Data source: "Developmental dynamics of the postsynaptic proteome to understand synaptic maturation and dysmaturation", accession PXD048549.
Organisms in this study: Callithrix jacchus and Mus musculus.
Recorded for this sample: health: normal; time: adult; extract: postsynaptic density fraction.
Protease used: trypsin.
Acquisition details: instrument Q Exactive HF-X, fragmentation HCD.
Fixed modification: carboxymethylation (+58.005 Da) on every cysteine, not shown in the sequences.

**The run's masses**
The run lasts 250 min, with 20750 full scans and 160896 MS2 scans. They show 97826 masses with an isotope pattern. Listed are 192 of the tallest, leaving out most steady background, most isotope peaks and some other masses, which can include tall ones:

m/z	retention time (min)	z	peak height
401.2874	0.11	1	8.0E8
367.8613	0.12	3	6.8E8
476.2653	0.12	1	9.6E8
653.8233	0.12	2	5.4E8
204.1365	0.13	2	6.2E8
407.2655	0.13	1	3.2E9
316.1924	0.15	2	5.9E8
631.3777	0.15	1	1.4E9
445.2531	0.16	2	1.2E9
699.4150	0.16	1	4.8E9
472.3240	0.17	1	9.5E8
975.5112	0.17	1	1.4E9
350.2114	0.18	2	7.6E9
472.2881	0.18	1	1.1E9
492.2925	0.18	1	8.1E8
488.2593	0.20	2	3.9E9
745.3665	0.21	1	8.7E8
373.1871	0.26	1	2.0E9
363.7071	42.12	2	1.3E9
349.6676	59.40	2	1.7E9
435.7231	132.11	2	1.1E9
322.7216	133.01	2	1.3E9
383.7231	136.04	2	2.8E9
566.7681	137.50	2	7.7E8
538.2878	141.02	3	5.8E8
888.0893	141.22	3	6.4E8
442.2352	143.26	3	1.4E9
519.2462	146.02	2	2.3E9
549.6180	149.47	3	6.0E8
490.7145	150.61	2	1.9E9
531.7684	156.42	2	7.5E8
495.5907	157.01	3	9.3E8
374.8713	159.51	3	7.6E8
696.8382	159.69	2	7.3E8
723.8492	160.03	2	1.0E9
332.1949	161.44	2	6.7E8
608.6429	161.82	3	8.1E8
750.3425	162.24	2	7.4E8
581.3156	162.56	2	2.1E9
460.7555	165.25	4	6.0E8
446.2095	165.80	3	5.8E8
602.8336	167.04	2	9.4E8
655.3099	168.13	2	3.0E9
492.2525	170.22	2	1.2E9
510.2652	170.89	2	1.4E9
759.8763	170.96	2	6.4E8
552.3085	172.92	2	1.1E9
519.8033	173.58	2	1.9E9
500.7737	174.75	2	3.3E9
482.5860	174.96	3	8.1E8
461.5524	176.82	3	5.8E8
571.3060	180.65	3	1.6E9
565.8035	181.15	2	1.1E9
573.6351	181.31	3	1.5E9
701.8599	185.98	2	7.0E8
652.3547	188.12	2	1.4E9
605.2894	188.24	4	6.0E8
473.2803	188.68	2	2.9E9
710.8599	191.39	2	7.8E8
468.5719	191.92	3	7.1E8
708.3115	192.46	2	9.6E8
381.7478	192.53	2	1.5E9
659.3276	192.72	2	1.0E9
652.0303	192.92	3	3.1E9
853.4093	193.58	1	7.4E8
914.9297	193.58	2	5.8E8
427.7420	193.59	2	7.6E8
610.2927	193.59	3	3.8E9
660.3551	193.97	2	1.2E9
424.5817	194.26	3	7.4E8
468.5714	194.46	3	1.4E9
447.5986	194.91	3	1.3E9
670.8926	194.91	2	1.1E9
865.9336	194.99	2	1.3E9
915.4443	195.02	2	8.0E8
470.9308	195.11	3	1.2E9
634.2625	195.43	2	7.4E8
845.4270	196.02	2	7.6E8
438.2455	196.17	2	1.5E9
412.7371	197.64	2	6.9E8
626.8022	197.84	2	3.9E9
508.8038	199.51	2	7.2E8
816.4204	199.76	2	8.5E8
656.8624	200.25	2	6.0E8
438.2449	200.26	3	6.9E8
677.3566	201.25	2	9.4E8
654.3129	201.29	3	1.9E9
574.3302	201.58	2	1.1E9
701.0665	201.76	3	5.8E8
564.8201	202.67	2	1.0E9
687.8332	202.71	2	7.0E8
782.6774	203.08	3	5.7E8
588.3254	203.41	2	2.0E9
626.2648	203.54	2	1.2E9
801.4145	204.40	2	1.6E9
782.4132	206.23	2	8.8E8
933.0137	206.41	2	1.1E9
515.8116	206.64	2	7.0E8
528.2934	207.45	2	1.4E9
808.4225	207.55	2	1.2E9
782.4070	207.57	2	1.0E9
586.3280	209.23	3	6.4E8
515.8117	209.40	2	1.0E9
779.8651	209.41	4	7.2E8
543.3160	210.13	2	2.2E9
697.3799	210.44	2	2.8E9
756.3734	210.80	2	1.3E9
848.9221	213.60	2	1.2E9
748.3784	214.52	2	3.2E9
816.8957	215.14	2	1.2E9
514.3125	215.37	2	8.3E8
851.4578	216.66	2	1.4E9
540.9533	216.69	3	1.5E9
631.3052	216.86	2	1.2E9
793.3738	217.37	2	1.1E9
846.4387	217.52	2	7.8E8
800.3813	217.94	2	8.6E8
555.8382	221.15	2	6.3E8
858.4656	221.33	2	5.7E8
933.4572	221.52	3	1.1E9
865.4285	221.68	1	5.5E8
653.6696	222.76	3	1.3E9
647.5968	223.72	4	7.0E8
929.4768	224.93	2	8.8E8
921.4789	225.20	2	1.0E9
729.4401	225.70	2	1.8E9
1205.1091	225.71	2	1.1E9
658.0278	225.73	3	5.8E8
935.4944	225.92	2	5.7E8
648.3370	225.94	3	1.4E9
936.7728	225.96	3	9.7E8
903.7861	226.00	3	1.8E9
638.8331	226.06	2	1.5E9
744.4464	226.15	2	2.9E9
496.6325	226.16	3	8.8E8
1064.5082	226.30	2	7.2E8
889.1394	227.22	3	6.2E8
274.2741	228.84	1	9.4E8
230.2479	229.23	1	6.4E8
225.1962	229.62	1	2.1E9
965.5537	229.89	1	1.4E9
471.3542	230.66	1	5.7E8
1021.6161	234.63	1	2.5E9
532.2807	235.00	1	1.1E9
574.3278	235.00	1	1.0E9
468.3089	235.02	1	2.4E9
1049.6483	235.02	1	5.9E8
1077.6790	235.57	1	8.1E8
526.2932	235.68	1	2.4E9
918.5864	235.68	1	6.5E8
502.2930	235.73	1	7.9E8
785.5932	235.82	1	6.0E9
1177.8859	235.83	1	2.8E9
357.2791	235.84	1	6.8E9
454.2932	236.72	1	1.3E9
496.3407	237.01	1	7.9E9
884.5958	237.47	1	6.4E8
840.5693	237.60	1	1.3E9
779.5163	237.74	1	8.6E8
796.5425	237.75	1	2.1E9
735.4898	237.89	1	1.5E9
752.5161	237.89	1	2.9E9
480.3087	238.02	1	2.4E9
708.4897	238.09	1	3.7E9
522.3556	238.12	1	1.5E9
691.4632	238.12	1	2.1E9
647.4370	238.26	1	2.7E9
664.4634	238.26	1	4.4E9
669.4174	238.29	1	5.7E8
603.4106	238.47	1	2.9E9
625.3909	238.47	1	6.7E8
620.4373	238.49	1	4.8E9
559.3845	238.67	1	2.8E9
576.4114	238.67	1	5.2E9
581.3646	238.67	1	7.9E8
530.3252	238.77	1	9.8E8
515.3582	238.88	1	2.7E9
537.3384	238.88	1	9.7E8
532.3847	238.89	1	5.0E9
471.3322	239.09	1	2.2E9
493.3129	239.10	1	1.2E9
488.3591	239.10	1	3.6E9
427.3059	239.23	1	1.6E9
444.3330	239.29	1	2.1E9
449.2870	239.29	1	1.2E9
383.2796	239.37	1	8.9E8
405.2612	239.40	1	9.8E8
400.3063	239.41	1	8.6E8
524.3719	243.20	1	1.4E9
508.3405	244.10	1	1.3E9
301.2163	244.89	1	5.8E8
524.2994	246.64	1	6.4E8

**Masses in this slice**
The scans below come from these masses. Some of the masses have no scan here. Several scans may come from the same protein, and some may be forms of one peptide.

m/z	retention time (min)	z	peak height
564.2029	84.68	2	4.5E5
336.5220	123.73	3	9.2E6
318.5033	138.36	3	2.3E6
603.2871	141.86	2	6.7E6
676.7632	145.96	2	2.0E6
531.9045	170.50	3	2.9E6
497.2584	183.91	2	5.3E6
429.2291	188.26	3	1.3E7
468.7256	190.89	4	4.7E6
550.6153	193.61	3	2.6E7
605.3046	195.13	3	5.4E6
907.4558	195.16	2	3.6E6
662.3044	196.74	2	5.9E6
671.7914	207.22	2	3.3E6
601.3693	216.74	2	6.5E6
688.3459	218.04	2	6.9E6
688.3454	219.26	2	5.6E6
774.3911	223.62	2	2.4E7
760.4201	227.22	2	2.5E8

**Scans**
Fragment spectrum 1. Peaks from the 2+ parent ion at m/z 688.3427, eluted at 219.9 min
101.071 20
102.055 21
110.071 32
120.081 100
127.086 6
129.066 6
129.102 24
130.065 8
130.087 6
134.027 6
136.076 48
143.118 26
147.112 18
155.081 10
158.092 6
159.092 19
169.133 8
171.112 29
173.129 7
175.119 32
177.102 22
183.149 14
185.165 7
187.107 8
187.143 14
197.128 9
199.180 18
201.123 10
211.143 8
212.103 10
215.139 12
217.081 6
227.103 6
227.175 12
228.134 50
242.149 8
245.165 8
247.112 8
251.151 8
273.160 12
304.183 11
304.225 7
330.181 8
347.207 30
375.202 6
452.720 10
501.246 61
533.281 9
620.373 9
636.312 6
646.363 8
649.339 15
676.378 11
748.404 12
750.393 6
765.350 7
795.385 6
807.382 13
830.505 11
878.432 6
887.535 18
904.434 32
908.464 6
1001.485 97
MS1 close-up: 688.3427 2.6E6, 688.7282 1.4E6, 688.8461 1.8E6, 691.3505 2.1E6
Best match: GLGFPPCLGGPFR, 0.99
Source protein: Trifunctional enzyme subunit alpha, mitochondrial (HADHA, F7HUX7)
What each peak is: 120.081 = F immonium, 127.086 = internal-GP-CO, 143.118 = a2, 155.081 = internal-GP, 158.092 = y1-NH3, 171.112 = b2, 175.119 = y1, 212.103 = internal-GGP, 228.134 = b3, 347.207 = a4, 375.202 = b4, 452.720 = y8++, 501.246 = y9++, 533.281 = y5, 646.363 = y6, 807.382 = y7, 904.434 = y8, 1001.485 = y9

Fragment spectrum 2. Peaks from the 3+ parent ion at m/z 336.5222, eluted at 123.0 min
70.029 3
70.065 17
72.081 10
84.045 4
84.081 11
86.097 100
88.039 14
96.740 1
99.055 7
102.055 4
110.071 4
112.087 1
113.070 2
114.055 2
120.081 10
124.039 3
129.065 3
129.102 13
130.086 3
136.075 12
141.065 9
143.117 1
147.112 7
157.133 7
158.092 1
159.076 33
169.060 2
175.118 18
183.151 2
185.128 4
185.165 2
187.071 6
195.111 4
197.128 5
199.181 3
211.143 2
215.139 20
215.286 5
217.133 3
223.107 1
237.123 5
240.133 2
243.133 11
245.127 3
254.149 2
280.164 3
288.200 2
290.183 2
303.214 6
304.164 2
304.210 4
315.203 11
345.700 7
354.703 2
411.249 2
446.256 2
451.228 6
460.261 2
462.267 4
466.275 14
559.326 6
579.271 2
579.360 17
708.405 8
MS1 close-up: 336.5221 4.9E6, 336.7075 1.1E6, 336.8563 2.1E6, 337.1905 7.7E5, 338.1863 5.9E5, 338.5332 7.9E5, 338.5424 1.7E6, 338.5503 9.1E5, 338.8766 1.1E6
Best match: DALELYRK, 0.70; or DALEIYKR, 0.30
Source protein: Diacylglycerol kinase (DGKI, F7IFU1), if the peptide is right
What each peak is (best match): 84.045 = E-H2O immonium, 84.081 = K-NH3 immonium, 86.097 = L/I immonium, 88.039 = a1, 102.055 = E immonium, 112.087 = R-NH3 immonium, 129.102 = y1-H2O, 130.086 = y1-NH3, 136.075 = Y immonium, 147.112 = y1, 157.133 = internal-AL-CO, 159.076 = a2, 169.060 = b2-H2O, 185.128 = internal-AL, 187.071 = b2, 215.139 = internal-LE-CO, 243.133 = internal-LE, 290.183 = y4++, 303.214 = y2, 345.700 = y5-H2O++, 354.703 = y5++, 411.249 = y6++, 466.275 = y3, 579.360 = y4, 708.405 = y5

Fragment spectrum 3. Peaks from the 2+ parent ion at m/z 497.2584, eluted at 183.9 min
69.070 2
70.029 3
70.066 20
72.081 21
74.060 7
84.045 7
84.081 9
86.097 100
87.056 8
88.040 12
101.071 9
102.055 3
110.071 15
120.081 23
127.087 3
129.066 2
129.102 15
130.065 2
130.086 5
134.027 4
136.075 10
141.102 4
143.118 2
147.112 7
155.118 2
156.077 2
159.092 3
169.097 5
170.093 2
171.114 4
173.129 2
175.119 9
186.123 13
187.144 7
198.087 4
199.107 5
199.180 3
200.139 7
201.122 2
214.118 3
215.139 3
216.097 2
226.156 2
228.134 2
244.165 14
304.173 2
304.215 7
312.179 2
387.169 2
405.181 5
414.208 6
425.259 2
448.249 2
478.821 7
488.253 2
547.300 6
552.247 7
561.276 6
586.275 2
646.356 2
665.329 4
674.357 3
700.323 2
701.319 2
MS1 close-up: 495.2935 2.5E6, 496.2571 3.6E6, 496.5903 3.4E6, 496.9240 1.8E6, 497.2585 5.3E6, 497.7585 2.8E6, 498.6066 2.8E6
Best match: QSLLFCPK, 0.99
Source protein: OCIA domain containing 2 (OCIAD2, A0A8I3X5Z6)
What each peak is: 70.066 = P immonium, 84.045 = Q-NH3 immonium, 84.081 = K-NH3 immonium, 86.097 = L/I immonium, 101.071 = a1, 120.081 = F immonium, 129.102 = y1-H2O, 130.086 = y1-NH3, 147.112 = y1, 173.129 = internal-SL-CO, 198.087 = b2-H2O, 201.122 = internal-SL, 216.097 = b2, 226.156 = y2-H2O, 244.165 = y2, 387.169 = y3-H2O, 405.181 = y3, 488.253 = prec-H2O++, 552.247 = y4, 665.329 = y5
Likely co-fragmented peptide: RQEFLLNCLHR (3+, m/z 496.26): 175.119 = y1, 312.179 = y2, 414.208 = b3, 425.259 = y3, 561.276 = b4, 586.275 = y4, 674.357 = b5

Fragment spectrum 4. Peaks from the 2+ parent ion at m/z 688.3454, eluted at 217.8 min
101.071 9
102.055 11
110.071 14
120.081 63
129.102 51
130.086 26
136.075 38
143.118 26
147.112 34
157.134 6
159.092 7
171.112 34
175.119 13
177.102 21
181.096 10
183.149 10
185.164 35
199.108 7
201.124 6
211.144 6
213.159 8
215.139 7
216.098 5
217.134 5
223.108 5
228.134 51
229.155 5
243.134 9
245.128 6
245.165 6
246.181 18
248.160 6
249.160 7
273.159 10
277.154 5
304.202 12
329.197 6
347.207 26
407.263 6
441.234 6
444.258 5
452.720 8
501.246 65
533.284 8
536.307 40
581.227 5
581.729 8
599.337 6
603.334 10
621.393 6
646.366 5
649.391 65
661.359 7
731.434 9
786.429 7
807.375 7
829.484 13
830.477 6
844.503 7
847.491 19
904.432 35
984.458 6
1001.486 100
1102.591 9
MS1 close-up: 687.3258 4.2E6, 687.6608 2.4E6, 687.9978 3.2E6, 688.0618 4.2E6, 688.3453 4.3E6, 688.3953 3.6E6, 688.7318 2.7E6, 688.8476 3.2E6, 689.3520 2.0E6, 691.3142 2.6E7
Same precursor as scan 1, but 2 min earlier. Recurring here: scan 1's y1, y5, y6, y7, y8, y8++, y9 and y9++.
Best match: GLGFPPCLGGPFR, 0.99
Source protein: Trifunctional enzyme subunit alpha, mitochondrial (HADHA, F7HUX7)
What each peak is: 120.081 = F immonium, 143.118 = a2, 171.112 = b2, 175.119 = y1, 228.134 = b3, 452.720 = y8++, 501.246 = y9++, 533.284 = y5, 646.366 = y6, 807.375 = y7, 904.432 = y8, 984.458 = y9-NH3, 1001.486 = y9

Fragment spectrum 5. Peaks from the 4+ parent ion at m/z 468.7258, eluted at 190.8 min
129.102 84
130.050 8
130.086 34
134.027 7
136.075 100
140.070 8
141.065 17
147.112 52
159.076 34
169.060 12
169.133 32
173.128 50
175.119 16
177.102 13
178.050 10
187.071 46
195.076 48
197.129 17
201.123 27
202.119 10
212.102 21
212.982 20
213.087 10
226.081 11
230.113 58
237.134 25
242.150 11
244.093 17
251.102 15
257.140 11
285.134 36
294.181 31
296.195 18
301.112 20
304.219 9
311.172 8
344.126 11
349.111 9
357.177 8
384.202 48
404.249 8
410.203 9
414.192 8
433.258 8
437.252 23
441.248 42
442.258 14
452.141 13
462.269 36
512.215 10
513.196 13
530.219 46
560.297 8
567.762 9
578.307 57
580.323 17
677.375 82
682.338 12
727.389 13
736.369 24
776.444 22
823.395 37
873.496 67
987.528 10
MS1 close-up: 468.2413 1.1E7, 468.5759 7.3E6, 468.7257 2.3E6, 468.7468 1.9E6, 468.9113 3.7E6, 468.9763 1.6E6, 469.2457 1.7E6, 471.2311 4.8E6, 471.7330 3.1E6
Best match: ISLQDYEGFHYDKEK, 0.90
Source protein: Diacylglycerol kinase (DGKI, F7IFU1)
What each peak is: 129.102 = y1-H2O, 130.086 = y1-NH3, 136.075 = Y immonium, 147.112 = y1, 173.128 = a2, 201.123 = b2, 296.195 = b3-H2O, 357.177 = internal-LQD, 404.249 = y3, 410.203 = y6++, 567.762 = y9-H2O++, 682.338 = y5

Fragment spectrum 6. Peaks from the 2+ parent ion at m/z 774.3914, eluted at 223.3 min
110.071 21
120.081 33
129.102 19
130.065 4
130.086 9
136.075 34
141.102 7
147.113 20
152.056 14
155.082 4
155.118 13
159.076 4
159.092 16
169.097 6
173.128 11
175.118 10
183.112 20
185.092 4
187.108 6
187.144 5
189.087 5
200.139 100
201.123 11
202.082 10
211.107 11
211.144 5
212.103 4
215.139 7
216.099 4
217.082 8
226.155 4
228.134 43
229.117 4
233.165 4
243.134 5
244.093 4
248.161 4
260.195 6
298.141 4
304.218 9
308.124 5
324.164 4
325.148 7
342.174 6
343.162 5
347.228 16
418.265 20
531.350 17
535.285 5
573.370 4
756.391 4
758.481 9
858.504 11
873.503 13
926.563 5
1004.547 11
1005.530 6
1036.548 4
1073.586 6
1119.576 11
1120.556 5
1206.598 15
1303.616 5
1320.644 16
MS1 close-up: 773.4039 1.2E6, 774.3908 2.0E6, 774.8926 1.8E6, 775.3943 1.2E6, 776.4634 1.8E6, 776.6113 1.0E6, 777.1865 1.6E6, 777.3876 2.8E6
Best match: NLNSDMDNILASLK, 0.99
Source protein: Trifunctional enzyme subunit alpha, mitochondrial (HADHA, F7HUX7)
What each peak is: 129.102 = y1-H2O, 130.086 = y1-NH3, 147.113 = y1, 159.076 = internal-AS, 173.128 = internal-SL-CO, 183.112 = internal-SL-H2O, 200.139 = a2, 201.123 = internal-SL, 202.082 = internal-NS, 211.107 = b2-NH3, 228.134 = b2, 260.195 = y2, 324.164 = b3-H2O, 325.148 = b3-NH3, 342.174 = b3, 343.162 = internal-DNI, 347.228 = y3, 418.265 = y4, 531.350 = y5, 758.481 = y7, 873.503 = y8, 1004.547 = y9, 1119.576 = y10, 1206.598 = y11, 1303.616 = y12-NH3, 1320.644 = y12

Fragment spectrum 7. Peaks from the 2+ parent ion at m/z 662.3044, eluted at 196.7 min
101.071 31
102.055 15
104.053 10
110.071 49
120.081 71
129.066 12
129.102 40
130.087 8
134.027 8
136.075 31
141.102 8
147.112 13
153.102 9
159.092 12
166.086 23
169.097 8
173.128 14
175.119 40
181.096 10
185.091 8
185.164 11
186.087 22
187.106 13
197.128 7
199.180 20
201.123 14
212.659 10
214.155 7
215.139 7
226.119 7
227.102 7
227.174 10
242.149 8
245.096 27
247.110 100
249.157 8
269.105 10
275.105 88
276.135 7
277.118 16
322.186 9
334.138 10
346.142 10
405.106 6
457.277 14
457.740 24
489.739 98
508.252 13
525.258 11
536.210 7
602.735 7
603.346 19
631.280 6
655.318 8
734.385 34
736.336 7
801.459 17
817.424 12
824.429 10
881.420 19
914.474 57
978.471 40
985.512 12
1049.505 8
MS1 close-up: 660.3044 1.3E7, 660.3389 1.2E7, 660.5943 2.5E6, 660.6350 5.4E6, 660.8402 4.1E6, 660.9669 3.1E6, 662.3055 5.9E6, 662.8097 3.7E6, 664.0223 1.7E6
Best match: CLAPM(ox)MSEVIR, 0.90
Source protein: Trifunctional enzyme subunit alpha, mitochondrial (HADHA, F7HUX7)
What each peak is: 102.055 = E immonium, 104.053 = M immonium, 134.027 = a1, 175.119 = y1, 247.110 = a2, 275.105 = b2, 346.142 = b3, 457.740 = y8-CH4SO++, 489.739 = y8++, 525.258 = y9++, 603.346 = y5, 734.385 = y6, 817.424 = y7-CH4SO, 881.420 = y7, 914.474 = y8-CH4SO, 978.471 = y8, 985.512 = y9-CH4SO, 1049.505 = y9

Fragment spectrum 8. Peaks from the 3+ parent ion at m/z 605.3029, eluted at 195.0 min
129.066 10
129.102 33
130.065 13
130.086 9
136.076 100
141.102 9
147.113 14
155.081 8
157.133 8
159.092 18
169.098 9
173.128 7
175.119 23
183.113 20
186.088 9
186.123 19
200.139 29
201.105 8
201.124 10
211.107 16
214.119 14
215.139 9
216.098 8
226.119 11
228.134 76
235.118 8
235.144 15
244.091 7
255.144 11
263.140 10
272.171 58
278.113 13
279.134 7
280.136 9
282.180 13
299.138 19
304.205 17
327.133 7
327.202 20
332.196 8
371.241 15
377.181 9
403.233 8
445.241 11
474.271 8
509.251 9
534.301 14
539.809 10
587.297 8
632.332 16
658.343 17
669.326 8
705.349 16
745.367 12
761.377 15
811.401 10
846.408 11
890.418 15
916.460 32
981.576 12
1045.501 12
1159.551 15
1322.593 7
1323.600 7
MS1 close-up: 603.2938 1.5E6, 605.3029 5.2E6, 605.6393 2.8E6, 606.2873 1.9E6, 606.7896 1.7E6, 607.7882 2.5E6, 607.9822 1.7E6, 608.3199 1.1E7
Best match: GAGAAAAAGAAALEESAAAGQK, 0.90
Source protein: Diacylglycerol kinase (DGKI, F7IFU1)
What each peak is: 129.066 = b2, 129.102 = y1-H2O, 130.086 = y1-NH3, 147.113 = y1, 186.088 = b3, 332.196 = y3, 403.233 = y4, 474.271 = y5, 632.332 = y7, 669.326 = b10, 761.377 = y8, 811.401 = b12, 890.418 = y9

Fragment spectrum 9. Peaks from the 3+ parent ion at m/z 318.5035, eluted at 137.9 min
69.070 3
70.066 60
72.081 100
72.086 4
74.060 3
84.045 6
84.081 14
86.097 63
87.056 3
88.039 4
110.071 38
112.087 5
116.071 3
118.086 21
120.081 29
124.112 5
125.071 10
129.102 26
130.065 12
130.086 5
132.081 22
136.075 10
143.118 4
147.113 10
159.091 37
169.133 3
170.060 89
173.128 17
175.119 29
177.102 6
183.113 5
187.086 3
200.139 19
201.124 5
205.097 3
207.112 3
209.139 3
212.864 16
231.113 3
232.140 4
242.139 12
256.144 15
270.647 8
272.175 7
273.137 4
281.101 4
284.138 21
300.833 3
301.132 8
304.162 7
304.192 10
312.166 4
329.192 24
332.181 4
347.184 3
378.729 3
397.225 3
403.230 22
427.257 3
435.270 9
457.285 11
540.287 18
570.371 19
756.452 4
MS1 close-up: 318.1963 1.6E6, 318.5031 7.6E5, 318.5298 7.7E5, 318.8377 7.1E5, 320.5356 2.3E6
Best match: WNLHVER, 0.98
Source protein: Diacylglycerol kinase (DGKI, F7IFU1)
What each peak is: 72.081 = V immonium, 84.045 = E-H2O immonium, 86.097 = L/I immonium, 87.056 = N immonium, 110.071 = H immonium, 112.087 = R-NH3 immonium, 159.091 = W immonium, 175.119 = y1, 270.647 = y4++, 273.137 = a2, 301.132 = b2, 304.162 = y2, 403.230 = y3, 540.287 = y4
Likely co-fragmented peptide: VPWLKPGR (3+, m/z 318.20): 232.140 = y2, 329.192 = y3, 457.285 = y4, 570.371 = y5, 756.452 = y6

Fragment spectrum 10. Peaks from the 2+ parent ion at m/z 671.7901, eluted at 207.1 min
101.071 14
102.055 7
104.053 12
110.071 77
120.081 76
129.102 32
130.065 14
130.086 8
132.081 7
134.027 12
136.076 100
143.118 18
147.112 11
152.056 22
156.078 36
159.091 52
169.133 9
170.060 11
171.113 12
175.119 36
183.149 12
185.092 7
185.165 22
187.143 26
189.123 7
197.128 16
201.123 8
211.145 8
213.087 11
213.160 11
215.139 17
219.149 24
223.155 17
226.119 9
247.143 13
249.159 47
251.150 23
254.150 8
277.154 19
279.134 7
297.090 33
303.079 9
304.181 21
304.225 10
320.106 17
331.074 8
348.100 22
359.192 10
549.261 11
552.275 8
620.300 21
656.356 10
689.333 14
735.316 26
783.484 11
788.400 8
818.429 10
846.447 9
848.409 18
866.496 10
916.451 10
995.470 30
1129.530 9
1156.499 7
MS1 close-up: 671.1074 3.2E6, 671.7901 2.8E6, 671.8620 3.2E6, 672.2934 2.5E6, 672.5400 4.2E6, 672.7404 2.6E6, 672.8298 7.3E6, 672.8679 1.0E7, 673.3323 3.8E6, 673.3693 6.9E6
Best match: WCFLDATSADR, 0.99
Source protein: Diacylglycerol kinase (DGKI, F7IFU1)
What each peak is: 120.081 = F immonium, 159.091 = W immonium, 175.119 = y1, 320.106 = a2, 348.100 = b2, 549.261 = y5, 620.300 = y6, 735.316 = y7, 848.409 = y8, 995.470 = y9, 1156.499 = y10

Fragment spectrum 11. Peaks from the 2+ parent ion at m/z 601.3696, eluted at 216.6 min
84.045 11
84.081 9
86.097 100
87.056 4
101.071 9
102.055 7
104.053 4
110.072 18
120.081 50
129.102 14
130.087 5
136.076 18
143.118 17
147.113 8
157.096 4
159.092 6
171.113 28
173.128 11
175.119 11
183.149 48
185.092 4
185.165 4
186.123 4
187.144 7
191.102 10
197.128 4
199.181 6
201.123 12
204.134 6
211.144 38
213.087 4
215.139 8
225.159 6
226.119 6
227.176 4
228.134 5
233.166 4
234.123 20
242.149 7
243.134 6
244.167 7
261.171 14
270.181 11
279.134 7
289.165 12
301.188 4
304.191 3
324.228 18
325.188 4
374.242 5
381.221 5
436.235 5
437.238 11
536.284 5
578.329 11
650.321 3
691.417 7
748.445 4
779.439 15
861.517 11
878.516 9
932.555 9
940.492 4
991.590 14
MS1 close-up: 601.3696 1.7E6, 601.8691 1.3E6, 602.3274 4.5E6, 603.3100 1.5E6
Best match: VAVAGLLGFGLGK, 0.99
Source protein: OCIA domain containing 2 (OCIAD2, A0A8I3X5Z6)
What each peak is: 84.081 = K-NH3 immonium, 86.097 = L/I immonium, 120.081 = F immonium, 129.102 = y1-H2O, 130.087 = y1-NH3, 143.118 = a2, 147.113 = y1, 171.113 = b2, 186.123 = y2-H2O, 204.134 = y2, 228.134 = internal-VAG, 242.149 = internal-AVA, 270.181 = b3, 374.242 = y4, 578.329 = y6, 691.417 = y7, 861.517 = y9, 932.555 = y10

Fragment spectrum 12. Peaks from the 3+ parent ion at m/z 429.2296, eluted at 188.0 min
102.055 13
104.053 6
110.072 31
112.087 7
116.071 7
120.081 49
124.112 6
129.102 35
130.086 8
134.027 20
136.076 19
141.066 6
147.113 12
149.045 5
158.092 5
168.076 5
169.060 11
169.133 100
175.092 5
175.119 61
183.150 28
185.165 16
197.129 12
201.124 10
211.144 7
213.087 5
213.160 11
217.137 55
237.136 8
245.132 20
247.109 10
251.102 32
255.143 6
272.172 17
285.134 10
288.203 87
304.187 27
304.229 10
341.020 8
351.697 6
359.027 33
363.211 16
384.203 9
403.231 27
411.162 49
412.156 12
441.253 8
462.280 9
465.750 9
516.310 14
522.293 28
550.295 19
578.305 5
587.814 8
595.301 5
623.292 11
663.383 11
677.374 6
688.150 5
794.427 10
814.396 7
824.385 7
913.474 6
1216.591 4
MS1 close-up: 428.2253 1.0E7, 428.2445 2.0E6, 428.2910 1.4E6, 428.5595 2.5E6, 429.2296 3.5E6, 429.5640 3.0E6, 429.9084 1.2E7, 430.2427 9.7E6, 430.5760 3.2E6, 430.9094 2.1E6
Best match: KGYICIFDIR, 0.90
Source protein: DmX-like protein 2 (Dmxl2, Q8BPN8, Mus musculus)
What each peak is: 112.087 = R-NH3 immonium, 120.081 = F immonium, 136.076 = Y immonium, 158.092 = y1-NH3, 175.119 = y1, 288.203 = y2, 403.231 = y3, 462.280 = b4, 550.295 = y4, 623.292 = b5, 663.383 = y5, 824.385 = y6

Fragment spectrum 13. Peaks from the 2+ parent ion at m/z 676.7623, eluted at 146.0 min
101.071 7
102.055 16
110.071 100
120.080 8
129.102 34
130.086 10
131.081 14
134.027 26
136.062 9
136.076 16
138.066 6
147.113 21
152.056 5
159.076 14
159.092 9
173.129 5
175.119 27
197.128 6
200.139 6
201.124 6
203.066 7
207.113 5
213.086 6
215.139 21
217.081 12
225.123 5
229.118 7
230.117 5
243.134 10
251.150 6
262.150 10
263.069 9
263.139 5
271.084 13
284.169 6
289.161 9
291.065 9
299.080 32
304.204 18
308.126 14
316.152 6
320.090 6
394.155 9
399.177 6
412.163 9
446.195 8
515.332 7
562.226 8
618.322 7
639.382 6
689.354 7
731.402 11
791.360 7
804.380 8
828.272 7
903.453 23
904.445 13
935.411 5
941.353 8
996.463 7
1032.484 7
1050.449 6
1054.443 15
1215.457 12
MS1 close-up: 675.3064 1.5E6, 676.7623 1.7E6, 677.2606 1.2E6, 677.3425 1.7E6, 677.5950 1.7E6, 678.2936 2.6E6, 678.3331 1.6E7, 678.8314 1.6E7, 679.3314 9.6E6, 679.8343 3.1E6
Best match: HCLLTCEECK, 0.99
Source protein: OCIA domain containing 2 (OCIAD2, A0A8I3X5Z6)
What each peak is: 102.055 = E immonium, 110.071 = H immonium, 129.102 = y1-H2O, 130.086 = y1-NH3, 147.113 = y1, 271.084 = a2, 299.080 = b2, 308.126 = y2, 394.155 = b6++, 412.163 = b3, 828.272 = y6, 941.353 = y7, 1054.443 = y8, 1215.457 = y9

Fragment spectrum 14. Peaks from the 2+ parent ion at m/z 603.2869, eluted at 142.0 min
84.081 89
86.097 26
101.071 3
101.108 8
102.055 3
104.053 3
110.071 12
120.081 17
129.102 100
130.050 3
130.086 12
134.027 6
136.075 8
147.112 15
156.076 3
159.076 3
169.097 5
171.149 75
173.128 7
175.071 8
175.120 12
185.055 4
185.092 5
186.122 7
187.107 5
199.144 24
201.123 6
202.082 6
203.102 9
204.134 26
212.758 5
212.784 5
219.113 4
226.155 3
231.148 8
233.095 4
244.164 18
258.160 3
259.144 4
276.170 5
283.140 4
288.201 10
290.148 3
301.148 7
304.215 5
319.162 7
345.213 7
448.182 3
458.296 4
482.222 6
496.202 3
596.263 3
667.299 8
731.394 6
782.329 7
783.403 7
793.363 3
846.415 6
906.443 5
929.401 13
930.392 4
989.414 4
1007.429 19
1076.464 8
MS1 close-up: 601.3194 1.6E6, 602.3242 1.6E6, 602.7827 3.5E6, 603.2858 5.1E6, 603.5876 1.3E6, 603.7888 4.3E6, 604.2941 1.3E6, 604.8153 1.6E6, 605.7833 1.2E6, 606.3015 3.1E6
Best match: VVCDGTDLTPK, 0.98
Source protein: Diacylglycerol kinase (DGKI, F7IFU1)
What each peak is: 84.081 = K-NH3 immonium, 86.097 = L/I immonium, 101.108 = K immonium, 129.102 = y1-H2O, 130.086 = y1-NH3, 147.112 = y1, 171.149 = a2, 199.144 = b2, 226.155 = y2-H2O, 244.164 = y2, 345.213 = y3, 458.296 = y4, 731.394 = y7, 846.415 = y8, 989.414 = y9-H2O, 1007.429 = y9

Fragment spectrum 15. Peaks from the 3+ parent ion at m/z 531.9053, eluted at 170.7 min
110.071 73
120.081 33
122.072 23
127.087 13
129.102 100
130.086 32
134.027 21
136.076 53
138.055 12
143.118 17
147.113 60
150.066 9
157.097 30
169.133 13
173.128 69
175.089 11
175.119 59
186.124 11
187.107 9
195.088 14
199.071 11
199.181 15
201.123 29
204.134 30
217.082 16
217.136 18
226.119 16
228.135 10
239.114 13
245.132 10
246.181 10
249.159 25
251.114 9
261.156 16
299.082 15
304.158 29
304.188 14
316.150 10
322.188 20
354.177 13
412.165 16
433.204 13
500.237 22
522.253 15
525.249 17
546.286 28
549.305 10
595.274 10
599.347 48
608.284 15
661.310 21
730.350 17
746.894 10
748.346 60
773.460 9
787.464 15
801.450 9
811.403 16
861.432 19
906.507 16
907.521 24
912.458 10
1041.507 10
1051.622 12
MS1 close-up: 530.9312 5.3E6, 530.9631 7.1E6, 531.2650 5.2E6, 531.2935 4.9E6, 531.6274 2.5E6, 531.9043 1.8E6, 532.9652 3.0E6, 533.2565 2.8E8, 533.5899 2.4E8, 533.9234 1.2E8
Compared with scan 13, the neutral mass is about 241.18 Da heavier. Recurring here: that scan's b2, b3 and y1. Shifted by that mass: scan 13's y2 to 549.305 (y4 here).
Best match: HCLLTCEECKIK, 0.90
Source protein: OCIA domain containing 2 (OCIAD2, A0A8I3X5Z6)
What each peak is: 110.071 = H immonium, 129.102 = y1-H2O, 130.086 = y1-NH3, 147.113 = y1, 299.082 = b2, 412.165 = b3, 525.249 = b4, 549.305 = y4, 608.284 = b5-H2O

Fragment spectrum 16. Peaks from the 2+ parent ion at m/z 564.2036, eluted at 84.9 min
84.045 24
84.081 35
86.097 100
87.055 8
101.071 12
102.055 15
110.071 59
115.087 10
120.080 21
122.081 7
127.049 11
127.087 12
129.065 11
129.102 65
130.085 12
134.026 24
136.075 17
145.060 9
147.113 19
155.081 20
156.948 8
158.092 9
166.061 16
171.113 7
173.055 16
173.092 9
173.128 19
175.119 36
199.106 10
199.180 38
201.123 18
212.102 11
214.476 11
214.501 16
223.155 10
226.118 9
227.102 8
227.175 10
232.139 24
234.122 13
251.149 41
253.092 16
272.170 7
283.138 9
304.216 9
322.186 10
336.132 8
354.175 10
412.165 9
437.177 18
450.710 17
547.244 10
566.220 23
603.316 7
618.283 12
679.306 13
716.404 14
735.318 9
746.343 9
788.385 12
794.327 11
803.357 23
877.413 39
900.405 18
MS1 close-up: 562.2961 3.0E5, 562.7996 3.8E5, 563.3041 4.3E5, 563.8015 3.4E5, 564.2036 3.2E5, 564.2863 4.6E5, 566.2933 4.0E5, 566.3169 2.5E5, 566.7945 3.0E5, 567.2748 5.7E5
Best match: GDCDLETCR, 0.99
Source protein: Diacylglycerol kinase (DGKI, F7IFU1)
What each peak is: 84.045 = E-H2O immonium, 86.097 = L/I immonium, 102.055 = E immonium, 145.060 = a2, 158.092 = y1-NH3, 173.055 = b2, 175.119 = y1, 336.132 = y2, 437.177 = y3, 566.220 = y4, 679.306 = y5, 794.327 = y6

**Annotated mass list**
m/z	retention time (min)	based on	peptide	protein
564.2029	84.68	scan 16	GDCDLETCR	DGKI
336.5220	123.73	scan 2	DALELYRK (uncertain)	DGKI, if the peptide is right
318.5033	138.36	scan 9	WNLHVER	DGKI
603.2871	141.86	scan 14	VVCDGTDLTPK	DGKI
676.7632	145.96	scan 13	HCLLTCEECK	OCIAD2
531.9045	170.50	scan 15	HCLLTCEECKIK	OCIAD2
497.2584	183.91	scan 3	QSLLFCPK	OCIAD2
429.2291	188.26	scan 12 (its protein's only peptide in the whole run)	KGYICIFDIR	Dmxl2 (rests on one peptide)
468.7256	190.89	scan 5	ISLQDYEGFHYDKEK	DGKI
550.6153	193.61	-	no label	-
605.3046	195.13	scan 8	GAGAAAAAGAAALEESAAAGQK	DGKI
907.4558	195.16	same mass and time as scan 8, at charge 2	GAGAAAAAGAAALEESAAAGQK	DGKI
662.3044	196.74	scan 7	CLAPM(ox)MSEVIR	HADHA
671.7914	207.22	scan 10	WCFLDATSADR	DGKI
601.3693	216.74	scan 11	VAVAGLLGFGLGK	OCIAD2
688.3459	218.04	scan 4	GLGFPPCLGGPFR	HADHA
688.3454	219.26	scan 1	GLGFPPCLGGPFR	HADHA
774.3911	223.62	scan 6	NLNSDMDNILASLK	HADHA
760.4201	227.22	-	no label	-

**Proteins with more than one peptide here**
- Scans 1, 4, 6 and 7: 3 peptides of Trifunctional enzyme subunit alpha, mitochondrial (HADHA, F7HUX7). These scans cover residues 550-560, 647-660 and 707-719 of its 763 residues.
- Scans 3, 11, 13 and 15: 4 peptides of OCIA domain containing 2 (OCIAD2, A0A8I3X5Z6). These scans cover residues 68-75, 133-145 and 175-186 of its 200 residues.
- Scans 5, 8, 9, 10, 14 and 16: 6 peptides of Diacylglycerol kinase (DGKI, F7IFU1). These scans cover residues 91-112, 541-547, 627-637, 772-786, 801-809 and 851-861 of its 1098 residues. Scan 2 may belong here too.